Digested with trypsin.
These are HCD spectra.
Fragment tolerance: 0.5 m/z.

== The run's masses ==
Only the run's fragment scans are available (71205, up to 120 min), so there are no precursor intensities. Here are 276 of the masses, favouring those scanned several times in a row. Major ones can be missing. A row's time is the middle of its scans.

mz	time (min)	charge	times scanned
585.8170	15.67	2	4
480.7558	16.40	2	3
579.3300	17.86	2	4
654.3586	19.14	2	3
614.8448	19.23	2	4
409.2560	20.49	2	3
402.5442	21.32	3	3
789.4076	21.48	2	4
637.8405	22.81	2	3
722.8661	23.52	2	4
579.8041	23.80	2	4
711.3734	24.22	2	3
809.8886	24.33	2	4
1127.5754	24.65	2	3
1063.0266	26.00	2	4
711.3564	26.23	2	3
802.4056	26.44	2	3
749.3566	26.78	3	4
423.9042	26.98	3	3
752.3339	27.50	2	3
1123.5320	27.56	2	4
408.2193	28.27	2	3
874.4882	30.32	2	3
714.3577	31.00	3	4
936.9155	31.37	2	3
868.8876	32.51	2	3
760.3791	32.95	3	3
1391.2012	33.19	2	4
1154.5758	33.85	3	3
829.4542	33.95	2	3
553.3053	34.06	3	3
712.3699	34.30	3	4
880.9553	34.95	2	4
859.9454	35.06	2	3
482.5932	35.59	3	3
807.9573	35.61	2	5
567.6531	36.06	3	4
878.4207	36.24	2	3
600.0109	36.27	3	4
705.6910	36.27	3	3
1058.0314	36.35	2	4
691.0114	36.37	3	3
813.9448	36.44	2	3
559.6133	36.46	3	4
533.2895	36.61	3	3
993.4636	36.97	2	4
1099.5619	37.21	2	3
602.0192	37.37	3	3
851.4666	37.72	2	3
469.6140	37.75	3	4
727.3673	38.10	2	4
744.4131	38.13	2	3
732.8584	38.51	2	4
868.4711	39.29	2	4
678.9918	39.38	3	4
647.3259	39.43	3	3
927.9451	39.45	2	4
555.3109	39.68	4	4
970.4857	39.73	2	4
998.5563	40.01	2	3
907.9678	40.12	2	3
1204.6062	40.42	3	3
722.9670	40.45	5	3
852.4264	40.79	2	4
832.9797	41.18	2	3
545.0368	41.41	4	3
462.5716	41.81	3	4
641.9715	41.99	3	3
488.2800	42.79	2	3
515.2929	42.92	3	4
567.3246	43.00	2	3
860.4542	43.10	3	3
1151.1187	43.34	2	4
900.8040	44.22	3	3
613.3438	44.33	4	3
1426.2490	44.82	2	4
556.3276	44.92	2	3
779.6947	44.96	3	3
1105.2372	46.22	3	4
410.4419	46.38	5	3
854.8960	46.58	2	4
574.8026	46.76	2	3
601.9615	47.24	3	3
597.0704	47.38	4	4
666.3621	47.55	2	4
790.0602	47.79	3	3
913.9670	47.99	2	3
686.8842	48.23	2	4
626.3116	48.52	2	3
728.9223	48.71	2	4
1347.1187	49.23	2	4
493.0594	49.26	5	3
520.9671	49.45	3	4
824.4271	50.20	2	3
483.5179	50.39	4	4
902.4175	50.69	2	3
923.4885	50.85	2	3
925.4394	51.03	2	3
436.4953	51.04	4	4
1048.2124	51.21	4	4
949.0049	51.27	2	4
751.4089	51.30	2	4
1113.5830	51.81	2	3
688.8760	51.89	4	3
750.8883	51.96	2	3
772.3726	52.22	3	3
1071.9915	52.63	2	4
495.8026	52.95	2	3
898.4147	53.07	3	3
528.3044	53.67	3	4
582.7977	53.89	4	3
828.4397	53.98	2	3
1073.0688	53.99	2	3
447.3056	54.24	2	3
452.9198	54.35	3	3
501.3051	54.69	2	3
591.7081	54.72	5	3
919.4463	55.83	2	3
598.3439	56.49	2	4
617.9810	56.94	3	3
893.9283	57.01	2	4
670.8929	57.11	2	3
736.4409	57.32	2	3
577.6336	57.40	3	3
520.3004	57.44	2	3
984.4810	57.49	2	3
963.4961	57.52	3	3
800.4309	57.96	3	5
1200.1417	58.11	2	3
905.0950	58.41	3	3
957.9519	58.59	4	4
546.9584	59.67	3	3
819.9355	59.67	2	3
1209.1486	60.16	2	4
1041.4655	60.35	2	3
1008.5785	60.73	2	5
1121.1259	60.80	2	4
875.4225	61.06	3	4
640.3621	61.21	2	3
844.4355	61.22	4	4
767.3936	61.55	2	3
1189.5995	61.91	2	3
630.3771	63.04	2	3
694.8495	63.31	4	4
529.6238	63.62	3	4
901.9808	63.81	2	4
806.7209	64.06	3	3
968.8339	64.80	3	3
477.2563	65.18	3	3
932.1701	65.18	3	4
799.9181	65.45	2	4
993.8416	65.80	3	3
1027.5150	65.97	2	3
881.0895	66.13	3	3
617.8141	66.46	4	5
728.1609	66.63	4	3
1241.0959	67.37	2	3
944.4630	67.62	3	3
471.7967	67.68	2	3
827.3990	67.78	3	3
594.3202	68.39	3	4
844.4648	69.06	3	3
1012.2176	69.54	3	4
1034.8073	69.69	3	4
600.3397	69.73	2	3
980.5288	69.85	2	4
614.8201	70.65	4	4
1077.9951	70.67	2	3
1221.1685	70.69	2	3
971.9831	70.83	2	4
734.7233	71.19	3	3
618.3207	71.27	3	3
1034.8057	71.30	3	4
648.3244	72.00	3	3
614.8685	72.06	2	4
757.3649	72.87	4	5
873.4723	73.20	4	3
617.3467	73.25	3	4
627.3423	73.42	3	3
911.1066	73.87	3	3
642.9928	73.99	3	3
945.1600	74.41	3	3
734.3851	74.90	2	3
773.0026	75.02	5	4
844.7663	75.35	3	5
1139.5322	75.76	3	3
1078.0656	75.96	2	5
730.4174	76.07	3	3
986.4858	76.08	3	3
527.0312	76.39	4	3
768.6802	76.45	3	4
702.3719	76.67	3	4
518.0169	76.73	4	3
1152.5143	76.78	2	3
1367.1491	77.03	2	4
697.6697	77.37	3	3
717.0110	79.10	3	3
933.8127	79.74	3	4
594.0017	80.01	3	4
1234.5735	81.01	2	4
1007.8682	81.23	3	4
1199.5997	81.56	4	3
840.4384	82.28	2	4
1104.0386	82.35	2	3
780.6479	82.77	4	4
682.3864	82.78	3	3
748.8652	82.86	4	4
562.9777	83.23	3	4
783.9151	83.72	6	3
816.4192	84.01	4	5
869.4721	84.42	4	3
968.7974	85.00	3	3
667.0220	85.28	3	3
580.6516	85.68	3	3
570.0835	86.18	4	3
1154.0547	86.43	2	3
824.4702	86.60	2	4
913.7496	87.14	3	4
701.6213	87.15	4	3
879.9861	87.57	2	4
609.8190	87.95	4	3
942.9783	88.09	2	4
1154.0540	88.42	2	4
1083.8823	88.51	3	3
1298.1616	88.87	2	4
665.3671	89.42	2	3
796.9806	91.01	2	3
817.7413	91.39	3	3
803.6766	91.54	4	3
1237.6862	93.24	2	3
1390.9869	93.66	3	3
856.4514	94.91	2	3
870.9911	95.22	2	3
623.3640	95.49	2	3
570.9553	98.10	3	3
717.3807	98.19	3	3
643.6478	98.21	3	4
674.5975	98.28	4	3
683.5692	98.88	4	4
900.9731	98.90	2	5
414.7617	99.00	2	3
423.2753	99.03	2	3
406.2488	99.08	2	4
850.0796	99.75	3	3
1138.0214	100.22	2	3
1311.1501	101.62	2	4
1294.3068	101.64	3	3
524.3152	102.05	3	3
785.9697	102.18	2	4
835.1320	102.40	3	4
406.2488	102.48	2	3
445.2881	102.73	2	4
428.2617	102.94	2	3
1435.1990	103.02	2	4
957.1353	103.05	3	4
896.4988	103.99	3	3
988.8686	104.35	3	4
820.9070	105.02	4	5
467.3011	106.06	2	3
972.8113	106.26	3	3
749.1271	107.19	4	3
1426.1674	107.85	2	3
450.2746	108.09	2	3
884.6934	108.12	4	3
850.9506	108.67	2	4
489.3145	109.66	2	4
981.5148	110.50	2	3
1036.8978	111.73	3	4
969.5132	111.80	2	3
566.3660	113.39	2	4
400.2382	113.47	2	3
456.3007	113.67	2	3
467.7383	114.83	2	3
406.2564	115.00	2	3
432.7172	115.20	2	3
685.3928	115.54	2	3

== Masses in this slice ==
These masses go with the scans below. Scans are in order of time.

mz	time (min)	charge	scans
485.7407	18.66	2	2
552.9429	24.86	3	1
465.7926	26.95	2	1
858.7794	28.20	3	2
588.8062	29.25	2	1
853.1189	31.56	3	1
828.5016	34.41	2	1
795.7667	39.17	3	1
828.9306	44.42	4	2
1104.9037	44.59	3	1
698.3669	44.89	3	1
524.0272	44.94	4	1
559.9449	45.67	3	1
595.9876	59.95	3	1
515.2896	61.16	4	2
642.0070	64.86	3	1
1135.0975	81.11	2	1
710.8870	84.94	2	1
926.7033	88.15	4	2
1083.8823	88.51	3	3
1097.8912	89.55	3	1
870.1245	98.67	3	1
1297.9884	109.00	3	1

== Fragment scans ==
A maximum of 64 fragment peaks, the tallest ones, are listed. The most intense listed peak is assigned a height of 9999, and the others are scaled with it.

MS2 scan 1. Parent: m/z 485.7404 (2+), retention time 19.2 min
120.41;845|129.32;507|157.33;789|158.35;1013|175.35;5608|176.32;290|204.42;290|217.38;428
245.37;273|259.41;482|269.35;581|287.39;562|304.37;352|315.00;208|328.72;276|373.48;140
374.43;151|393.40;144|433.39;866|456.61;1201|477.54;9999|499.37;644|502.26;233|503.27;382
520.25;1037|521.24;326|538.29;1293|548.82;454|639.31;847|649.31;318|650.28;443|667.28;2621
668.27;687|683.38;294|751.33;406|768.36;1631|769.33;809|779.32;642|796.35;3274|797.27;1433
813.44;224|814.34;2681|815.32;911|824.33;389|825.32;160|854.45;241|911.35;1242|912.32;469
Shortlist:
1. RFESFER, 0.99
Peaks accounted for: [(175.35, "y(1)"), (538.29, "y(4)"), (814.34, "y(6)"), (520.25, "b(4)"), (796.35, "b(6)"), (502.26, "b(4)-H2O"), (503.27, "b(4)-NH3"), (779.32, "b(6)-NH3"), (639.31, "a(5)"), (768.36, "a(6)"), (667.28, "y(5) or b(5)"), (477.54, "p-NH3++"), (797.27, "b(6) iso1"), (815.32, "y(6) iso1")]

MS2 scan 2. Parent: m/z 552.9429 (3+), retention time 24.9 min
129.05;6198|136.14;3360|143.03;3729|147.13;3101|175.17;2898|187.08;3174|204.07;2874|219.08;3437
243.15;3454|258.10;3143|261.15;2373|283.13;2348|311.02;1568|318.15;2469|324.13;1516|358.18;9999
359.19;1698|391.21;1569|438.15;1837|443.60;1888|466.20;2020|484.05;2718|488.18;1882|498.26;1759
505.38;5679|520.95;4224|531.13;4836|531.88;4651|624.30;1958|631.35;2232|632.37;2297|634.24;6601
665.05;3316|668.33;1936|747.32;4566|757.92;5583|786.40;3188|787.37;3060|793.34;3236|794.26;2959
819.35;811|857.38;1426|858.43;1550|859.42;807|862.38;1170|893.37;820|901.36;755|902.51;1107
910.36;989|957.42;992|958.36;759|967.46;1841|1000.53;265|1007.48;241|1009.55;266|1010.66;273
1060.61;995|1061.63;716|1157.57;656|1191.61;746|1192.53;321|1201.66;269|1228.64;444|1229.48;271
Shortlist:
1. AADAHMANKLEFPGGK, 0.99
Peaks accounted for: [(147.13, "y(1)"), (204.07, "y(2)"), (261.15, "y(3)"), (358.18, "y(4)"), (505.38, "y(5)"), (634.24, "y(6)"), (318.15, "y(6)++"), (747.32, "y(7)"), (1060.61, "y(10)"), (531.13, "y(10)++"), (1191.61, "y(11)"), (665.05, "y(12)++"), (443.60, "y(12)+++"), (757.92, "y(14)++"), (793.34, "y(15)++"), (143.03, "b(2)"), (258.10, "b(3)"), (466.20, "b(5)"), (668.33, "b(7)"), (910.36, "b(9)"), (129.05, "y(1)-H2O"), (187.08, "y(2)-NH3"), (243.15, "y(3)-H2O"), (488.18, "y(5)-NH3"), (858.43, "y(8)-NH3"), (311.02, "b(4)-H2O"), (893.37, "b(9)-NH3"), (438.15, "y(8)++ or a(5)"), (359.19, "y(4) iso1"), (859.42, "y(8)-NH3 iso1"), (1061.63, "y(10) iso1"), (1192.53, "y(11) iso1")]

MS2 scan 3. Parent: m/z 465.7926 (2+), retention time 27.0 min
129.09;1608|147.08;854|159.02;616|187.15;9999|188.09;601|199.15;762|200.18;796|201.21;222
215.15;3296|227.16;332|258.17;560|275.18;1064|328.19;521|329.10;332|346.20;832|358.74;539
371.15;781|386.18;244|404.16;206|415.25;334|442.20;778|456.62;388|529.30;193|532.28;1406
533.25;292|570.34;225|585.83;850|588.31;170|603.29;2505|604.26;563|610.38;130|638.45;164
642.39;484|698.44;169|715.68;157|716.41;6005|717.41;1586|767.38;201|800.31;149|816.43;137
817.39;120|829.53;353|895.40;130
Shortlist:
1. TLLAWAKK, 0.99
Peaks accounted for: [(147.08, "y(1)"), (275.18, "y(2)"), (346.20, "y(3)"), (532.28, "y(4)"), (603.29, "y(5)"), (716.41, "y(6)"), (358.74, "y(6)++"), (829.53, "y(7)"), (415.25, "y(7)++"), (215.15, "b(2)"), (129.09, "y(1)-H2O"), (258.17, "y(2)-NH3"), (767.38, "b(7)-NH3"), (187.15, "a(2)"), (371.15, "a(4)"), (159.02, "imm(W)"), (533.25, "y(4) iso1"), (604.26, "y(5) iso1"), (717.41, "y(6) iso1")]

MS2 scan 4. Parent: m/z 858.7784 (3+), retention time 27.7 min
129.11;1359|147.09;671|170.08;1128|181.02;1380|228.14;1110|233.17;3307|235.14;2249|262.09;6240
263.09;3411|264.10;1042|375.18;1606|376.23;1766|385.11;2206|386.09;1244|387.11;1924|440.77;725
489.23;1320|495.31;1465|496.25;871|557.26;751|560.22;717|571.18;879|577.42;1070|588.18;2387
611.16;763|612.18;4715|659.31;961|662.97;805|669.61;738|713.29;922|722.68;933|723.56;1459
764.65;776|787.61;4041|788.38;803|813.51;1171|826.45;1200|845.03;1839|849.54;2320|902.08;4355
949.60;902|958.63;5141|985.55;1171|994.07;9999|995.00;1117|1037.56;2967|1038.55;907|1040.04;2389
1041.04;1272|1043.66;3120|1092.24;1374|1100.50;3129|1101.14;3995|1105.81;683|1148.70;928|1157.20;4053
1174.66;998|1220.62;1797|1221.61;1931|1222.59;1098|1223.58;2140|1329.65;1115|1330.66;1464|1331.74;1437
Shortlist:
1. NM[+15.9949]INVALNN[+0.9840]GTLQHPVKGVHTGSR, 0.95
Peaks accounted for: [(557.26, "y(5)"), (713.29, "y(7)"), (1037.56, "y(10)"), (1174.66, "y(11)"), (787.61, "y(15)++"), (845.03, "y(16)++"), (902.08, "y(17)++"), (958.63, "y(18)++"), (994.07, "y(19)++"), (1043.66, "y(20)++"), (1100.50, "y(21)++"), (375.18, "b(3)"), (489.23, "b(4)"), (588.18, "b(5)"), (659.31, "b(6)"), (949.60, "y(18)-H2O++"), (1221.61, "y(23)-H2O++"), (560.22, "a(5)"), (262.09, "y(2) or b(2)"), (1157.20, "b(22)++ or y(22)++"), (1038.55, "y(10) iso1")]

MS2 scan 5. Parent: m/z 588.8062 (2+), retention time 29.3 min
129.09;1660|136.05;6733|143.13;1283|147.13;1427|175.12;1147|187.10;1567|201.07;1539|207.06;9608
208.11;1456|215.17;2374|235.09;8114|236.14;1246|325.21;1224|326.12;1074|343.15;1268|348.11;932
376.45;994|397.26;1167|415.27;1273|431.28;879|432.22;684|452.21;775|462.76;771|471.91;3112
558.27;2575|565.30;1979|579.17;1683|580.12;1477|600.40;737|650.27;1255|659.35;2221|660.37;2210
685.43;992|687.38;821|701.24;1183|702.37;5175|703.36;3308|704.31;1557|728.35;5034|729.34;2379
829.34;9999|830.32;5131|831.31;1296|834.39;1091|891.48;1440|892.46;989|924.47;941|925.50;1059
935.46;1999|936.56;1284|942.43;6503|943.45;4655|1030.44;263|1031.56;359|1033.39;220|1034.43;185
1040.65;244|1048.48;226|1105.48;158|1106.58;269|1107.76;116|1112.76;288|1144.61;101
Shortlist:
1. AYLTYFRDK, 0.99
Peaks accounted for: [(147.13, "y(1)"), (565.30, "y(4)"), (728.35, "y(5)"), (829.34, "y(6)"), (415.27, "y(6)++"), (942.43, "y(7)"), (471.91, "y(7)++"), (1105.48, "y(8)"), (235.09, "b(2)"), (348.11, "b(3)"), (1030.44, "b(8)"), (129.09, "y(1)-H2O"), (924.47, "y(7)-H2O"), (925.50, "y(7)-NH3"), (462.76, "y(7)-H2O++"), (431.28, "b(4)-H2O"), (207.06, "a(2)"), (136.05, "imm(Y)"), (729.34, "y(5) iso1"), (830.32, "y(6) iso1"), (943.45, "y(7) iso1")]

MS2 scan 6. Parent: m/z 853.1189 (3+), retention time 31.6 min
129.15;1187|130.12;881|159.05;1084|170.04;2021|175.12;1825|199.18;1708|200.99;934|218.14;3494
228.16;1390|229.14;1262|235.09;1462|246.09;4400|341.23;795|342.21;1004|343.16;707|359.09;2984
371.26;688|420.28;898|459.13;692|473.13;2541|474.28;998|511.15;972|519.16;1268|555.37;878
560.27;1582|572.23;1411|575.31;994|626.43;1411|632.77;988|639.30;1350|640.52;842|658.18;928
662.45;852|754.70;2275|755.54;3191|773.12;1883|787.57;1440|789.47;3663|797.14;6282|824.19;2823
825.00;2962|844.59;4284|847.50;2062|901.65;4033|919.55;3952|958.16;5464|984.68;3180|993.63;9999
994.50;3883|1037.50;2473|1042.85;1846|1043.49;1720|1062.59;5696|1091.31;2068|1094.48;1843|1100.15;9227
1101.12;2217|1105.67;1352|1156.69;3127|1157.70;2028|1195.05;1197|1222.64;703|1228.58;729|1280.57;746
Against scan 4, this peptide measures about 16.98 Da lighter. Recurring here: that scan's y(10), y(15)++, y(16)++, y(17)++, y(18)++, y(19)++ and y(21)++.
Shortlist:
1. NMINVALNNGTLQHPVKGVHTGSR, 0.99
Peaks accounted for: [(175.12, "y(1)"), (420.28, "y(4)"), (1037.50, "y(10)"), (787.57, "y(15)++"), (844.59, "y(16)++"), (901.65, "y(17)++"), (958.16, "y(18)++"), (993.63, "y(19)++"), (1042.85, "y(20)++"), (1100.15, "y(21)++"), (1156.69, "y(22)++"), (1222.64, "y(23)++"), (246.09, "b(2)"), (359.09, "b(3)"), (473.13, "b(4)"), (572.23, "b(5)"), (341.23, "b(3)-H2O"), (218.14, "a(2)"), (639.30, "y(6)-NH3 or y(18)+++"), (474.28, "b(4) iso1")]

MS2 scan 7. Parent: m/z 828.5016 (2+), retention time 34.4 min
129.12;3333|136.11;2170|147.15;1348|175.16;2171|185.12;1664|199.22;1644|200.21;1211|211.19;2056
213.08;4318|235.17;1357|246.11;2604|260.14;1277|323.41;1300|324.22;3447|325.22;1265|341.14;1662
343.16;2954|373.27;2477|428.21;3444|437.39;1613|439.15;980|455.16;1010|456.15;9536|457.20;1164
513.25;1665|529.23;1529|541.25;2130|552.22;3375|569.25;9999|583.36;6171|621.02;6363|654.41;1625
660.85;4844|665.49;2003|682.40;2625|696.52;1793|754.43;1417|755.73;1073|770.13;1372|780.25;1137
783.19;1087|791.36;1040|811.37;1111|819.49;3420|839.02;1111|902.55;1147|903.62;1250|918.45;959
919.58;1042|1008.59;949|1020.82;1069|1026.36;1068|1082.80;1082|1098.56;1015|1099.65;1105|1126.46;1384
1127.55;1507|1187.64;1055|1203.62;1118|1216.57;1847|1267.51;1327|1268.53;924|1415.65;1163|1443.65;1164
Shortlist: unidentified

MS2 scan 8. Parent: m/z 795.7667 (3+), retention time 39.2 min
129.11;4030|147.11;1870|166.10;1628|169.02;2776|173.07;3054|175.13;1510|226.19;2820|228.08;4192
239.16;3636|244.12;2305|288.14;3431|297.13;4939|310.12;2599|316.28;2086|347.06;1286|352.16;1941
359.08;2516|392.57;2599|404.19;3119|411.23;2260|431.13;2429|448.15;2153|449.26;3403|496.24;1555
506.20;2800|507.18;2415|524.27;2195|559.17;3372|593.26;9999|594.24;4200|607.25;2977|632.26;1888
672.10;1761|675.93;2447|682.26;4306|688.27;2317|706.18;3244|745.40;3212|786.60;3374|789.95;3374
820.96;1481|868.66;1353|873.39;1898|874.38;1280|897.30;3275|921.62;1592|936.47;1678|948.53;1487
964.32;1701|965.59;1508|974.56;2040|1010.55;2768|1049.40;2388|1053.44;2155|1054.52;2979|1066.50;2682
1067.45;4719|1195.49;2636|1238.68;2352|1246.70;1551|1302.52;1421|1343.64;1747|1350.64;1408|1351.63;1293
Shortlist:
1. VRHYVELLEGTNTQLLDTRK, 0.99
Peaks accounted for: [(147.11, "y(1)"), (404.19, "y(3)"), (632.26, "y(5)"), (745.40, "y(6)"), (873.39, "y(7)"), (974.56, "y(8)"), (1246.70, "y(11)"), (688.27, "y(12)++"), (392.57, "b(6)++"), (897.30, "b(7)"), (449.26, "b(7)++"), (1010.55, "b(8)"), (706.18, "b(12)++"), (820.96, "b(14)++"), (239.16, "b(2)-NH3"), (228.08, "a(2)"), (789.95, "p-H2O+++"), (874.38, "y(7) iso1")]

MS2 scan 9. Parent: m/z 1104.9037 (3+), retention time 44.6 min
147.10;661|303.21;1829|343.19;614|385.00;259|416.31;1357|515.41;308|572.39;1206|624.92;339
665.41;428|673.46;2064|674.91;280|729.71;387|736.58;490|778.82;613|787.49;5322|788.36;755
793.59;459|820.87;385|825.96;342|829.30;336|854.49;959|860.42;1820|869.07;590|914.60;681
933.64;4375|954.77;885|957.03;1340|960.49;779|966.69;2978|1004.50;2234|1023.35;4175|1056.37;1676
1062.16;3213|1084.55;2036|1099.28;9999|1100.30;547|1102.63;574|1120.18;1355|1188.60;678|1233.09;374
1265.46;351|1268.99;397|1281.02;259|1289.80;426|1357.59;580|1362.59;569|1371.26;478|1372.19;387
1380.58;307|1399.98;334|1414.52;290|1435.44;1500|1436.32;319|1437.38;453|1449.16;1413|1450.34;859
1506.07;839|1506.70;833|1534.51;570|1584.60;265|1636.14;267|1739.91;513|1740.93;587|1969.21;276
Shortlist:
1. EGRVPLHTLRADIDYNTSEAHTTYGVIGVK, 0.99
Peaks accounted for: [(147.10, "y(1)"), (303.21, "y(3)"), (416.31, "y(4)"), (515.41, "y(5)"), (572.39, "y(6)"), (1739.91, "y(16)"), (1062.16, "y(29)+++"), (343.19, "b(3)"), (673.46, "b(12)++"), (787.49, "b(14)++"), (869.07, "b(15)++"), (1084.55, "b(19)++"), (1120.18, "b(20)++"), (1188.60, "b(21)++"), (1289.80, "b(23)++"), (1371.26, "b(24)++"), (1399.98, "b(25)++"), (933.64, "b(25)+++"), (1449.16, "b(26)++"), (966.69, "b(26)+++"), (1506.07, "b(27)++"), (1004.50, "b(27)+++"), (1534.51, "b(28)++"), (1023.35, "b(28)+++"), (854.49, "b(23)-H2O+++ or b(23)-NH3+++"), (1099.28, "p-H2O+++"), (1740.93, "y(16) iso1")]

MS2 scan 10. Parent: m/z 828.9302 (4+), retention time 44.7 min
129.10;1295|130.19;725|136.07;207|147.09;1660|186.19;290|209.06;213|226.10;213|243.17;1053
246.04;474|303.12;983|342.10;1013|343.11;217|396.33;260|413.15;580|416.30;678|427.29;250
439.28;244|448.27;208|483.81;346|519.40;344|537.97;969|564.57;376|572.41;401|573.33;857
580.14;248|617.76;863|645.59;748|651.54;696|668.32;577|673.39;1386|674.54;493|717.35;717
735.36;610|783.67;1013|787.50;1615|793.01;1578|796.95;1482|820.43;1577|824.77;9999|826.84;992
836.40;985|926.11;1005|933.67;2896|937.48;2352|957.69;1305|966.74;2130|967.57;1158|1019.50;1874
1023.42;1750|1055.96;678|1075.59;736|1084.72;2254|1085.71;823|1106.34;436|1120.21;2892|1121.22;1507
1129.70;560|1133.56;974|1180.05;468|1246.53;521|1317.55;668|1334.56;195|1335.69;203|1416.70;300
Same neutral mass as scan 9, in a different charge state and at about the same time. The peaks in common include scan 9's b(20)++, b(25)+++, b(26)+++, b(28)+++, y(1), y(3), y(4) and y(6).
Shortlist:
1. EGRVPLHTLRADIDYNTSEAHTTYGVIGVK, 0.99
Peaks accounted for: [(147.09, "y(1)"), (246.04, "y(2)"), (303.12, "y(3)"), (416.30, "y(4)"), (572.41, "y(6)"), (735.36, "y(7)"), (836.40, "y(8)"), (937.48, "y(9)"), (537.97, "y(10)++"), (573.33, "y(11)++"), (673.39, "b(12)++"), (787.50, "b(14)++"), (926.11, "b(16)++"), (617.76, "b(16)+++"), (1084.72, "b(19)++"), (1120.21, "b(20)++"), (793.01, "b(21)+++"), (933.67, "b(25)+++"), (966.74, "b(26)+++"), (1023.42, "b(28)+++"), (129.10, "y(1)-H2O"), (717.35, "y(7)-H2O"), (1075.59, "b(19)-H2O++"), (824.77, "p-H2O++++"), (136.07, "imm(Y)")]

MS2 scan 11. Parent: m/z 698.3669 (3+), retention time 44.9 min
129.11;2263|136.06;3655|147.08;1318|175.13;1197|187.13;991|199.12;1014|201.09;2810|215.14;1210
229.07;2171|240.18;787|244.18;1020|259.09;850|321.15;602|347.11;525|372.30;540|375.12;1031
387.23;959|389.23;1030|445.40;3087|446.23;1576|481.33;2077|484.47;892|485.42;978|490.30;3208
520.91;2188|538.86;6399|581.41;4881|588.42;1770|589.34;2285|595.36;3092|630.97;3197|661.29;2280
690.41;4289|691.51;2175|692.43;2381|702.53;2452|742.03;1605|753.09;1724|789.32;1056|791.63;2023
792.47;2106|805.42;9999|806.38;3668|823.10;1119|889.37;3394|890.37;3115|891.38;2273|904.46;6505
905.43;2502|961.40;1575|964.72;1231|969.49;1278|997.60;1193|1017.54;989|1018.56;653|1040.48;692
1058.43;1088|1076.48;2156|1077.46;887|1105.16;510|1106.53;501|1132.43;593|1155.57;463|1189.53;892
Shortlist:
1. VEERFKGDDIVDTVTLTR, 0.99
Peaks accounted for: [(175.13, "y(1)"), (389.23, "y(3)"), (490.30, "y(4)"), (589.34, "y(5)"), (690.41, "y(6)"), (805.42, "y(7)"), (904.46, "y(8)"), (1017.54, "y(9)"), (997.60, "y(17)++"), (229.07, "b(2)"), (661.29, "b(5)"), (789.32, "b(6)"), (961.40, "b(8)"), (481.33, "b(8)++"), (1076.48, "b(9)"), (538.86, "b(9)++"), (1189.53, "b(10)"), (595.36, "b(10)++"), (702.53, "b(12)++"), (753.09, "b(13)++"), (259.09, "y(2)-NH3"), (372.30, "y(3)-NH3"), (1058.43, "b(9)-H2O"), (201.09, "a(2)"), (692.43, "p-H2O+++"), (691.51, "y(6) iso1"), (806.38, "y(7) iso1"), (905.43, "y(8) iso1"), (1018.56, "y(9) iso1"), (1077.46, "b(9) iso1")]

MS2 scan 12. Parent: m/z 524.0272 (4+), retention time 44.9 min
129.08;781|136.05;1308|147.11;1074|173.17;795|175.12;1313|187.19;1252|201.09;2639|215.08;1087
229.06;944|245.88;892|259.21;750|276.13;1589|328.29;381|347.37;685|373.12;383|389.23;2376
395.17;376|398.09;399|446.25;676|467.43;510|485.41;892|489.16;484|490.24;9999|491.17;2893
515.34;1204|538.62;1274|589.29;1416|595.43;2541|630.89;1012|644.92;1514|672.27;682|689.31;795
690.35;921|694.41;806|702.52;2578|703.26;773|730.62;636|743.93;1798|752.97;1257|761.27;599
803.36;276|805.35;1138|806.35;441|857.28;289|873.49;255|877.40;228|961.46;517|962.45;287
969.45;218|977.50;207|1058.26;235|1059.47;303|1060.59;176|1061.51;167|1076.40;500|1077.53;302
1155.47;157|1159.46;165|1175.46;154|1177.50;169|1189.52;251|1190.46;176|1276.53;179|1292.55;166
Same neutral mass as scan 11, at another charge and at about the same time. Recurring here: scan 11's b(12)++, b(13)++, y(1), y(3), y(4), y(5), y(6) and y(7).
Shortlist:
1. VEERFKGDDIVDTVTLTR, 0.99
Peaks accounted for: [(175.12, "y(1)"), (276.13, "y(2)"), (389.23, "y(3)"), (490.24, "y(4)"), (245.88, "y(4)++"), (589.29, "y(5)"), (690.35, "y(6)"), (805.35, "y(7)"), (229.06, "b(2)"), (395.17, "b(6)++"), (961.46, "b(8)"), (1076.40, "b(9)"), (538.62, "b(9)++"), (1189.52, "b(10)"), (595.43, "b(10)++"), (644.92, "b(11)++"), (702.52, "b(12)++"), (752.97, "b(13)++"), (672.27, "y(6)-H2O"), (1059.47, "b(9)-NH3"), (743.93, "b(13)-H2O++"), (201.09, "a(2)"), (491.17, "y(4) iso1"), (806.35, "y(7) iso1"), (962.45, "b(8) iso1"), (1060.59, "b(9)-NH3 iso1"), (1077.53, "b(9) iso1"), (1190.46, "b(10) iso1")]

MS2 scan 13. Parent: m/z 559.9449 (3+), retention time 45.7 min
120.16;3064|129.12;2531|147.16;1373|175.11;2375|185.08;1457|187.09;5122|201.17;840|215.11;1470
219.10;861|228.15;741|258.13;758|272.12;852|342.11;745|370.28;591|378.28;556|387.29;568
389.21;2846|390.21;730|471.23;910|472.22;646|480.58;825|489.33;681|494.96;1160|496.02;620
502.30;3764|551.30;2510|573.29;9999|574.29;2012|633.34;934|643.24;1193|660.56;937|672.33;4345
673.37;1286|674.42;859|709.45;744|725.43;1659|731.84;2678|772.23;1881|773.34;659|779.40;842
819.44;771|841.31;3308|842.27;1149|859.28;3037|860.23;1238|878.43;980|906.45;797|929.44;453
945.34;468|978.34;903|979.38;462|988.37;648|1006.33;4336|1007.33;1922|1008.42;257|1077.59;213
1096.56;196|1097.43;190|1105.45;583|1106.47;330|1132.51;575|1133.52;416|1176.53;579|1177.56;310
Shortlist:
1. RANEN[+0.9840]GESFVALVDR, 0.95
Peaks accounted for: [(175.11, "y(1)"), (389.21, "y(3)"), (502.30, "y(4)"), (573.29, "y(5)"), (672.33, "y(6)"), (819.44, "y(7)"), (906.45, "y(8)"), (228.15, "b(2)"), (342.11, "b(3)"), (471.23, "b(4)"), (643.24, "b(6)"), (772.23, "b(7)"), (859.28, "b(8)"), (1006.33, "b(9)"), (1105.45, "b(10)"), (1176.53, "b(11)"), (272.12, "y(2)-H2O"), (841.31, "b(8)-H2O"), (988.37, "b(9)-H2O"), (129.12, "a(1)"), (120.16, "imm(F)"), (390.21, "y(3) iso1"), (574.29, "y(5) iso1"), (673.37, "y(6) iso1"), (773.34, "b(7) iso1"), (842.27, "b(8)-H2O iso1"), (860.23, "b(8) iso1"), (1007.33, "b(9) iso1"), (1106.47, "b(10) iso1"), (1177.56, "b(11) iso1")]

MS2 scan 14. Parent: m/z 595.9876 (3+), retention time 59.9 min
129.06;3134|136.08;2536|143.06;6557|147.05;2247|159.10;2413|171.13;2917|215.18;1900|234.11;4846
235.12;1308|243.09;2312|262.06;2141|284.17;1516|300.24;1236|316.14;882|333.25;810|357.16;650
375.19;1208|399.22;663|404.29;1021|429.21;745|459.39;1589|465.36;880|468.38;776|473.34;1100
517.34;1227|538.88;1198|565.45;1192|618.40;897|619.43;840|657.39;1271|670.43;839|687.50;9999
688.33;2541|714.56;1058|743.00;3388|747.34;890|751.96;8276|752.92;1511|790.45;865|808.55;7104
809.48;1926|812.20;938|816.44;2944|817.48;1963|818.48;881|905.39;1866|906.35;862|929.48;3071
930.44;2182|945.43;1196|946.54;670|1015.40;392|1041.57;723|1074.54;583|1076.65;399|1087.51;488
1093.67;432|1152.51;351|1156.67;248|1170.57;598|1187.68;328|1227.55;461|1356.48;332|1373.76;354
Shortlist:
1. AVIFALPFEPAAEAPDK, 0.85
Peaks accounted for: [(147.05, "y(1)"), (262.06, "y(2)"), (1074.54, "y(10)"), (751.96, "y(14)++"), (808.55, "y(15)++"), (171.13, "b(2)"), (284.17, "b(3)"), (1156.67, "b(11)"), (1227.55, "b(12)"), (1356.48, "b(13)"), (714.56, "b(14)++"), (129.06, "y(1)-H2O"), (743.00, "y(14)-H2O++"), (143.06, "a(2)")]

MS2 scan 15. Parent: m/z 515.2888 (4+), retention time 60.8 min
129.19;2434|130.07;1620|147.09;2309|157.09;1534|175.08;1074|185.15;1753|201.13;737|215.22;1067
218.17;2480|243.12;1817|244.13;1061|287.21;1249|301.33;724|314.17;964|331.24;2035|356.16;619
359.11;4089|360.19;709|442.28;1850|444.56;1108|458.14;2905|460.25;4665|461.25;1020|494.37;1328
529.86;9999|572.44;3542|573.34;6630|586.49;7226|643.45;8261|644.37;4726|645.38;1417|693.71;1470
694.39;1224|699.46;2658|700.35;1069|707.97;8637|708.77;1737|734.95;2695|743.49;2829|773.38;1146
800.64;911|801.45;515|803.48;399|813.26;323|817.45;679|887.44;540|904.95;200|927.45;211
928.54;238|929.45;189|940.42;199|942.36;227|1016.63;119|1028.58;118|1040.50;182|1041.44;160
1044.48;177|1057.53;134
Shortlist:
1. RSDVPYK[+42.0106]VAINEAIELAK, 0.35
Peaks accounted for: [(147.09, "y(1)"), (218.17, "y(2)"), (331.24, "y(3)"), (460.25, "y(4)"), (573.34, "y(5)"), (287.21, "y(5)++"), (644.37, "y(6)"), (773.38, "y(7)"), (887.44, "y(8)"), (359.11, "b(3)"), (458.14, "b(4)"), (494.37, "b(8)++"), (529.86, "b(9)++"), (586.49, "b(10)++"), (643.45, "b(11)++"), (707.97, "b(12)++"), (201.13, "y(2)-NH3"), (314.17, "y(3)-NH3"), (442.28, "y(4)-H2O"), (444.56, "b(7)++ or y(8)++"), (743.49, "b(13)++ or y(13)-H2O++"), (360.19, "b(3) iso1"), (461.25, "y(4) iso1"), (645.38, "y(6) iso1")]

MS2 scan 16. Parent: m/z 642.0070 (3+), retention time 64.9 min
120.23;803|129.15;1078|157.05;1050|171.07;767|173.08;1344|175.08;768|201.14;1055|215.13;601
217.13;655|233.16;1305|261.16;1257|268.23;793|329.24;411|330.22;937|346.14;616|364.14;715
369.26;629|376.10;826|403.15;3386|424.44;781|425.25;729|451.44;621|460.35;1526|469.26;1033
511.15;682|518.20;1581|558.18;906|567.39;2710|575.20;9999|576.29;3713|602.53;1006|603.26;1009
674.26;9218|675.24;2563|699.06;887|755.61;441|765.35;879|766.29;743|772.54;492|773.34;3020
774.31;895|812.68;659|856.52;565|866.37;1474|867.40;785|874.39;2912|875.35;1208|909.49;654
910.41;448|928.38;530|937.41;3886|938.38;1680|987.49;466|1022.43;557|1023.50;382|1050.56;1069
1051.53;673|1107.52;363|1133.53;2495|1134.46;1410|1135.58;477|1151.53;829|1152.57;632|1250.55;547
Shortlist:
1. GGRIFSFTALTVVGDGNGR, 0.99
Peaks accounted for: [(175.08, "y(1)"), (346.14, "y(3)"), (403.15, "y(4)"), (518.20, "y(5)"), (575.20, "y(6)"), (674.26, "y(7)"), (773.34, "y(8)"), (874.39, "y(9)"), (987.49, "y(10)"), (765.35, "b(7)"), (866.37, "b(8)"), (937.41, "b(9)"), (469.26, "b(9)++"), (1050.56, "b(10)"), (1151.53, "b(11)"), (1250.55, "b(12)"), (157.05, "y(1)-H2O"), (215.13, "y(2)-NH3"), (558.18, "y(6)-NH3"), (460.35, "b(9)-H2O++"), (1133.53, "b(11)-H2O"), (567.39, "b(11)-H2O++"), (774.31, "y(8) iso1"), (867.40, "b(8) iso1"), (938.38, "b(9) iso1"), (1051.53, "b(10) iso1"), (1134.46, "b(11)-H2O iso1"), (1152.57, "b(11) iso1")]

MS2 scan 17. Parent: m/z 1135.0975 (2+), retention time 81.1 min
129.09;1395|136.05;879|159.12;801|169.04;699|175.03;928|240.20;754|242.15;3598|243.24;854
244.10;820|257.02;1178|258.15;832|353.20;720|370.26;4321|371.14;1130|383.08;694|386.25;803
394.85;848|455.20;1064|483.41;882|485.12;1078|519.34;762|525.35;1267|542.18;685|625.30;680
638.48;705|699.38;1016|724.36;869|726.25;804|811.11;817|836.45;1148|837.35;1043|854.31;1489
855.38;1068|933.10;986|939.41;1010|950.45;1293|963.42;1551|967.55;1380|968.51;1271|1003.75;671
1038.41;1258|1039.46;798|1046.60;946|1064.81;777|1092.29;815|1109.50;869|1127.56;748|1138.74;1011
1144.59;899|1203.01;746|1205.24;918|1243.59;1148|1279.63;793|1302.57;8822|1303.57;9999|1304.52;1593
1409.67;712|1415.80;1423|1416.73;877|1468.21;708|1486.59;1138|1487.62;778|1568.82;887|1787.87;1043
Shortlist:
1. LQQLGGGEAIPLEGREENIVF, 0.99
Peaks accounted for: [(963.42, "y(8)"), (1092.29, "y(9)"), (1302.57, "y(11)"), (1415.80, "y(12)"), (1486.59, "y(13)"), (242.15, "b(2)"), (370.26, "b(3)"), (483.41, "b(4)"), (854.31, "b(9)"), (967.55, "b(10)"), (1064.81, "b(11)"), (699.38, "y(12)-H2O++"), (353.20, "b(3)-NH3"), (836.45, "b(9)-H2O"), (1046.60, "b(11)-H2O"), (455.20, "a(4)"), (950.45, "b(10)-NH3 or y(18)++"), (371.14, "b(3) iso1"), (1416.73, "y(12) iso1"), (1487.62, "y(13) iso1")]

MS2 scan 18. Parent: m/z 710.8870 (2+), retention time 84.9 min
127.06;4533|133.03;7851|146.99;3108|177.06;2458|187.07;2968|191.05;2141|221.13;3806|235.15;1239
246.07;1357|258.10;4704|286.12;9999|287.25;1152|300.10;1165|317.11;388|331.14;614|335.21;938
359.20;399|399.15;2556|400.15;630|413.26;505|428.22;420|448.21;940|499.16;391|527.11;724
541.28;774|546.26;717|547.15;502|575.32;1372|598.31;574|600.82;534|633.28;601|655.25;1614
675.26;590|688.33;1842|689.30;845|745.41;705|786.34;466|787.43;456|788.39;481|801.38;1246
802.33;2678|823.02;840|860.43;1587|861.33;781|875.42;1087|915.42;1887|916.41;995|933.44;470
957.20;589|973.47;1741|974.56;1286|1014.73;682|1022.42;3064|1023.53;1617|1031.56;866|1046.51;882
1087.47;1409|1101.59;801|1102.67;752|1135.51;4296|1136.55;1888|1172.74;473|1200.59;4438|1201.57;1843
Shortlist:
1. VWIFKGEILGGMA, 0.99
Peaks accounted for: [(221.13, "y(2)"), (335.21, "y(4)"), (448.21, "y(5)"), (875.42, "y(9)"), (1022.42, "y(10)"), (1135.51, "y(11)"), (286.12, "b(2)"), (399.15, "b(3)"), (546.26, "b(4)"), (860.43, "b(7)"), (973.47, "b(8)"), (1200.59, "b(11)"), (600.82, "b(11)++"), (317.11, "y(4)-H2O"), (258.10, "a(2)"), (400.15, "b(3) iso1"), (861.33, "b(7) iso1"), (974.56, "b(8) iso1"), (1023.53, "y(10) iso1"), (1136.55, "y(11) iso1"), (1201.57, "b(11) iso1")]

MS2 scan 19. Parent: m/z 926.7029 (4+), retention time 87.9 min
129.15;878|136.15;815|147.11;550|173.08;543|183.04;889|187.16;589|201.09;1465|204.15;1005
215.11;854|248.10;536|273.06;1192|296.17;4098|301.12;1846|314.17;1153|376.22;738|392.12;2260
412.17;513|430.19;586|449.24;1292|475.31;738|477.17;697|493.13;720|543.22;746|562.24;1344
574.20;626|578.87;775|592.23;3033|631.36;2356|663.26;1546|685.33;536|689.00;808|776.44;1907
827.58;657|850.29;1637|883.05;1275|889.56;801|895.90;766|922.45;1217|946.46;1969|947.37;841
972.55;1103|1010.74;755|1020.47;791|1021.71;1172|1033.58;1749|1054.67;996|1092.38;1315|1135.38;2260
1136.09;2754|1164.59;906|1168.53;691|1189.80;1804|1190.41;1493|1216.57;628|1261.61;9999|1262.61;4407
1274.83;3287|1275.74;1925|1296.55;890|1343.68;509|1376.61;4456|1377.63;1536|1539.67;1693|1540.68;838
Shortlist: unidentified

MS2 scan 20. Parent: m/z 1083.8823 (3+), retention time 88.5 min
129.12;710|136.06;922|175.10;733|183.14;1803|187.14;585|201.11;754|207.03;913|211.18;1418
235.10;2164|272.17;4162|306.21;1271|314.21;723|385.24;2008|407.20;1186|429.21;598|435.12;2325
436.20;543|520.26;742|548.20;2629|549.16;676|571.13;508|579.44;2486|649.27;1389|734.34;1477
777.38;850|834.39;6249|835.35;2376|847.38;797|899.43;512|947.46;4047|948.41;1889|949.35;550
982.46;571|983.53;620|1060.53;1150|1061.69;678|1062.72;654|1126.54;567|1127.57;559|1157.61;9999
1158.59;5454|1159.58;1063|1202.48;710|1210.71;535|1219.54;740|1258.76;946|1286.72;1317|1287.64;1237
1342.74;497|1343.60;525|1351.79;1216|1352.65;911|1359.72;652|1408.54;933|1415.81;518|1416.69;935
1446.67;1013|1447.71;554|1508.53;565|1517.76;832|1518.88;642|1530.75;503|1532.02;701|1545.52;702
Shortlist:
1. AYAEIWLDQEKVATTDEEPILGQTYLPR, 0.99
Peaks accounted for: [(175.10, "y(1)"), (272.17, "y(2)"), (385.24, "y(3)"), (649.27, "y(5)"), (777.38, "y(6)"), (834.39, "y(7)"), (947.46, "y(8)"), (1060.53, "y(9)"), (1157.61, "y(10)"), (579.44, "y(10)++"), (1286.72, "y(11)"), (1415.81, "y(12)"), (1530.75, "y(13)"), (1258.76, "y(22)++"), (1408.54, "y(24)++"), (235.10, "b(2)"), (306.21, "b(3)"), (435.12, "b(4)"), (734.34, "b(6)"), (847.38, "b(7)"), (1219.54, "b(10)"), (1446.67, "b(12)"), (1517.76, "b(13)"), (1202.48, "b(10)-NH3"), (207.03, "a(2)"), (407.20, "a(4)"), (520.26, "a(5)"), (548.20, "b(5) or y(4)"), (1351.79, "y(23)++ or b(24)++"), (136.06, "imm(Y)"), (436.20, "b(4) iso1"), (835.35, "y(7) iso1"), (948.41, "y(8) iso1"), (1061.69, "y(9) iso1"), (1158.59, "y(10) iso1"), (1287.64, "y(11) iso1"), (1447.71, "b(12) iso1"), (1518.88, "b(13) iso1")]

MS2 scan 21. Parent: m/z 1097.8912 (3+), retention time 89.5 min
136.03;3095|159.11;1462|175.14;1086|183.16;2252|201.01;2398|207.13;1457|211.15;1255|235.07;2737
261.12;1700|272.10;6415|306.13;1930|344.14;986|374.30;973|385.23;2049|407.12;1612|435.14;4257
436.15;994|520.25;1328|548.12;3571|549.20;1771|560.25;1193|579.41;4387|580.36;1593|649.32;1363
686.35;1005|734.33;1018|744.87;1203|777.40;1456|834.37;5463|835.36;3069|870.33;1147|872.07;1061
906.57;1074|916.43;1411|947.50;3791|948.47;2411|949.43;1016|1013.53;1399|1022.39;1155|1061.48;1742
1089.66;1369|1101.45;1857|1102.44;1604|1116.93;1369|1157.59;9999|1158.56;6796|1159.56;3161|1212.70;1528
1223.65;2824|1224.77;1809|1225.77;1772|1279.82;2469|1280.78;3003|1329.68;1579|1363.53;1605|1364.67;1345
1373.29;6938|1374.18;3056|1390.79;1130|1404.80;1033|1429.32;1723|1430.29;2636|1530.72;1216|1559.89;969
Relative to scan 20, the neutral mass is about 42.03 Da heavier. Shared peaks include that scan's y(3), y(5), y(6), y(7), y(8), y(10), y(10)++ and y(13). Moved by the same mass, divided by the ion's charge: scan 20's y(22)++ to 1279.82, y(24)++ to 1429.32.
Shortlist:
1. AYAEIWLDQEK[+42.0106]VATTDEEPILGQTYLPR, 0.70
Peaks accounted for: [(175.14, "y(1)"), (272.10, "y(2)"), (385.23, "y(3)"), (649.32, "y(5)"), (777.40, "y(6)"), (834.37, "y(7)"), (947.50, "y(8)"), (1157.59, "y(10)"), (579.41, "y(10)++"), (1530.72, "y(13)"), (1101.45, "y(19)++"), (1279.82, "y(22)++"), (1429.32, "y(24)++"), (235.07, "b(2)"), (306.13, "b(3)"), (435.14, "b(4)"), (734.33, "b(6)"), (744.87, "b(12)++"), (1116.93, "b(19)++"), (207.13, "a(2)"), (407.12, "a(4)"), (520.25, "a(5)"), (548.12, "b(5) or y(4)"), (1363.53, "b(24)-H2O++ or y(23)-H2O++"), (136.03, "imm(Y)"), (159.11, "imm(W)"), (436.15, "b(4) iso1"), (835.36, "y(7) iso1"), (948.47, "y(8) iso1"), (1158.56, "y(10) iso1")]

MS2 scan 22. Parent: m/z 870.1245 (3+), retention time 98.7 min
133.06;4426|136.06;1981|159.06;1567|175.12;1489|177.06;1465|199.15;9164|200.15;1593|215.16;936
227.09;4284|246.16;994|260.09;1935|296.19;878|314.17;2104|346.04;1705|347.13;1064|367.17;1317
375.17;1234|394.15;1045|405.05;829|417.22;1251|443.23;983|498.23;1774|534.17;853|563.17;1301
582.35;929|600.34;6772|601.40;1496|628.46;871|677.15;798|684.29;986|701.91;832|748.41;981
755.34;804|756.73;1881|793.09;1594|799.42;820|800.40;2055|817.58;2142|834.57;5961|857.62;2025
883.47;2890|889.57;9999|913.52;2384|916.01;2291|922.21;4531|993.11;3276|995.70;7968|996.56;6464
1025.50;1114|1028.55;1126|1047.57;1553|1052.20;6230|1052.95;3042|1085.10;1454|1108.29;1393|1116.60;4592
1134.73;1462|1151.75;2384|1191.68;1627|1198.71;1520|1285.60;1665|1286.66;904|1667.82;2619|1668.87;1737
Shortlist:
1. LISAMDFYPTALDAADISIPKDLK, 0.90
Peaks accounted for: [(260.09, "y(2)"), (375.17, "y(3)"), (600.34, "y(5)"), (800.40, "y(7)"), (913.52, "y(8)"), (1028.55, "y(9)"), (1285.60, "y(12)"), (1667.82, "y(16)"), (834.57, "y(16)++"), (916.01, "y(17)++"), (1191.68, "y(22)++"), (227.09, "b(2)"), (314.17, "b(3)"), (755.34, "b(14)++"), (582.35, "y(5)-H2O"), (296.19, "b(3)-H2O"), (367.17, "b(4)-H2O"), (498.23, "b(5)-H2O"), (199.15, "a(2)"), (136.06, "imm(Y)"), (601.40, "y(5) iso1"), (1286.66, "y(12) iso1"), (1668.87, "y(16) iso1")]

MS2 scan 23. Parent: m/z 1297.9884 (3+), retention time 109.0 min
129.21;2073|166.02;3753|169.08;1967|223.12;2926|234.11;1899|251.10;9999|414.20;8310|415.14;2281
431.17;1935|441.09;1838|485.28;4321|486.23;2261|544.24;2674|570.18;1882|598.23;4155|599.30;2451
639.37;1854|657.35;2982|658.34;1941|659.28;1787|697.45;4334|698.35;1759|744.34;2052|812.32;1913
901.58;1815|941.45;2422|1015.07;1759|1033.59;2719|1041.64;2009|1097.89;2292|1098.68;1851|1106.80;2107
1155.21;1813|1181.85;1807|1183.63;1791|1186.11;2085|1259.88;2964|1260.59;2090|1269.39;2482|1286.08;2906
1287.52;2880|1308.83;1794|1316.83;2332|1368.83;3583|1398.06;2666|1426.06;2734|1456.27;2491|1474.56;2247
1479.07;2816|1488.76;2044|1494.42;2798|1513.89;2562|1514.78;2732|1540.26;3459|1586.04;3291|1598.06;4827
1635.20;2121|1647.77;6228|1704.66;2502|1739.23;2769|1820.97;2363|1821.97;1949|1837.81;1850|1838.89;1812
Shortlist:
1. LHYALVDEVDSILIDEARTPLIISGPAEDSSEMYK via the M+2 peak, 0.90
Peaks accounted for: [(441.09, "y(3)"), (570.18, "y(4)"), (657.35, "y(5)"), (744.34, "y(6)"), (1837.81, "y(17)"), (1097.89, "y(20)++"), (1155.21, "y(21)++"), (1426.06, "y(26)++"), (1739.23, "y(32)++"), (251.10, "b(2)"), (414.20, "b(3)"), (485.28, "b(4)"), (598.23, "b(5)"), (697.45, "b(6)"), (812.32, "b(7)"), (941.45, "b(8)"), (639.37, "y(5)-H2O"), (223.12, "a(2)"), (234.11, "b(2)-NH3 or b(4)-H2O++"), (1259.88, "y(34)+++ or y(23)-NH3++"), (415.14, "b(3) iso1"), (698.35, "b(6) iso1"), (1838.89, "y(17) iso1")]

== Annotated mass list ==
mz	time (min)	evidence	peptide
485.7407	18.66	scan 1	RFESFER
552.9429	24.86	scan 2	AADAHMANKLEFPGGK
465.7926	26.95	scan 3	TLLAWAKK
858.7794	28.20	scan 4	NM[+15.9949]INVALNN[+0.9840]GTLQHPVKGVHTGSR
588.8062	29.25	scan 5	AYLTYFRDK
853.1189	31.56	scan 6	NMINVALNNGTLQHPVKGVHTGSR
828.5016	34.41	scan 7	unknown
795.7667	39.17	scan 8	VRHYVELLEGTNTQLLDTRK
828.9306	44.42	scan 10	EGRVPLHTLRADIDYNTSEAHTTYGVIGVK
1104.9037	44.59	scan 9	EGRVPLHTLRADIDYNTSEAHTTYGVIGVK
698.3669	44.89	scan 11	VEERFKGDDIVDTVTLTR
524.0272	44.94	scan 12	VEERFKGDDIVDTVTLTR
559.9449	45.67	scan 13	RANEN[+0.9840]GESFVALVDR
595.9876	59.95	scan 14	AVIFALPFEPAAEAPDK
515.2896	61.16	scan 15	RSDVPYK[+42.0106]VAINEAIELAK (only a guess)
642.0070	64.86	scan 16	GGRIFSFTALTVVGDGNGR
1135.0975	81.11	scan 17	LQQLGGGEAIPLEGREENIVF
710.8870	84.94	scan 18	VWIFKGEILGGMA
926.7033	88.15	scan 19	unknown
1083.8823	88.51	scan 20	AYAEIWLDQEKVATTDEEPILGQTYLPR
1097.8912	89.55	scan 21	AYAEIWLDQEK[+42.0106]VATTDEEPILGQTYLPR (uncertain)
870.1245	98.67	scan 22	LISAMDFYPTALDAADISIPKDLK
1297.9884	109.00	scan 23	LHYALVDEVDSILIDEARTPLIISGPAEDSSEMYK via the M+2 peak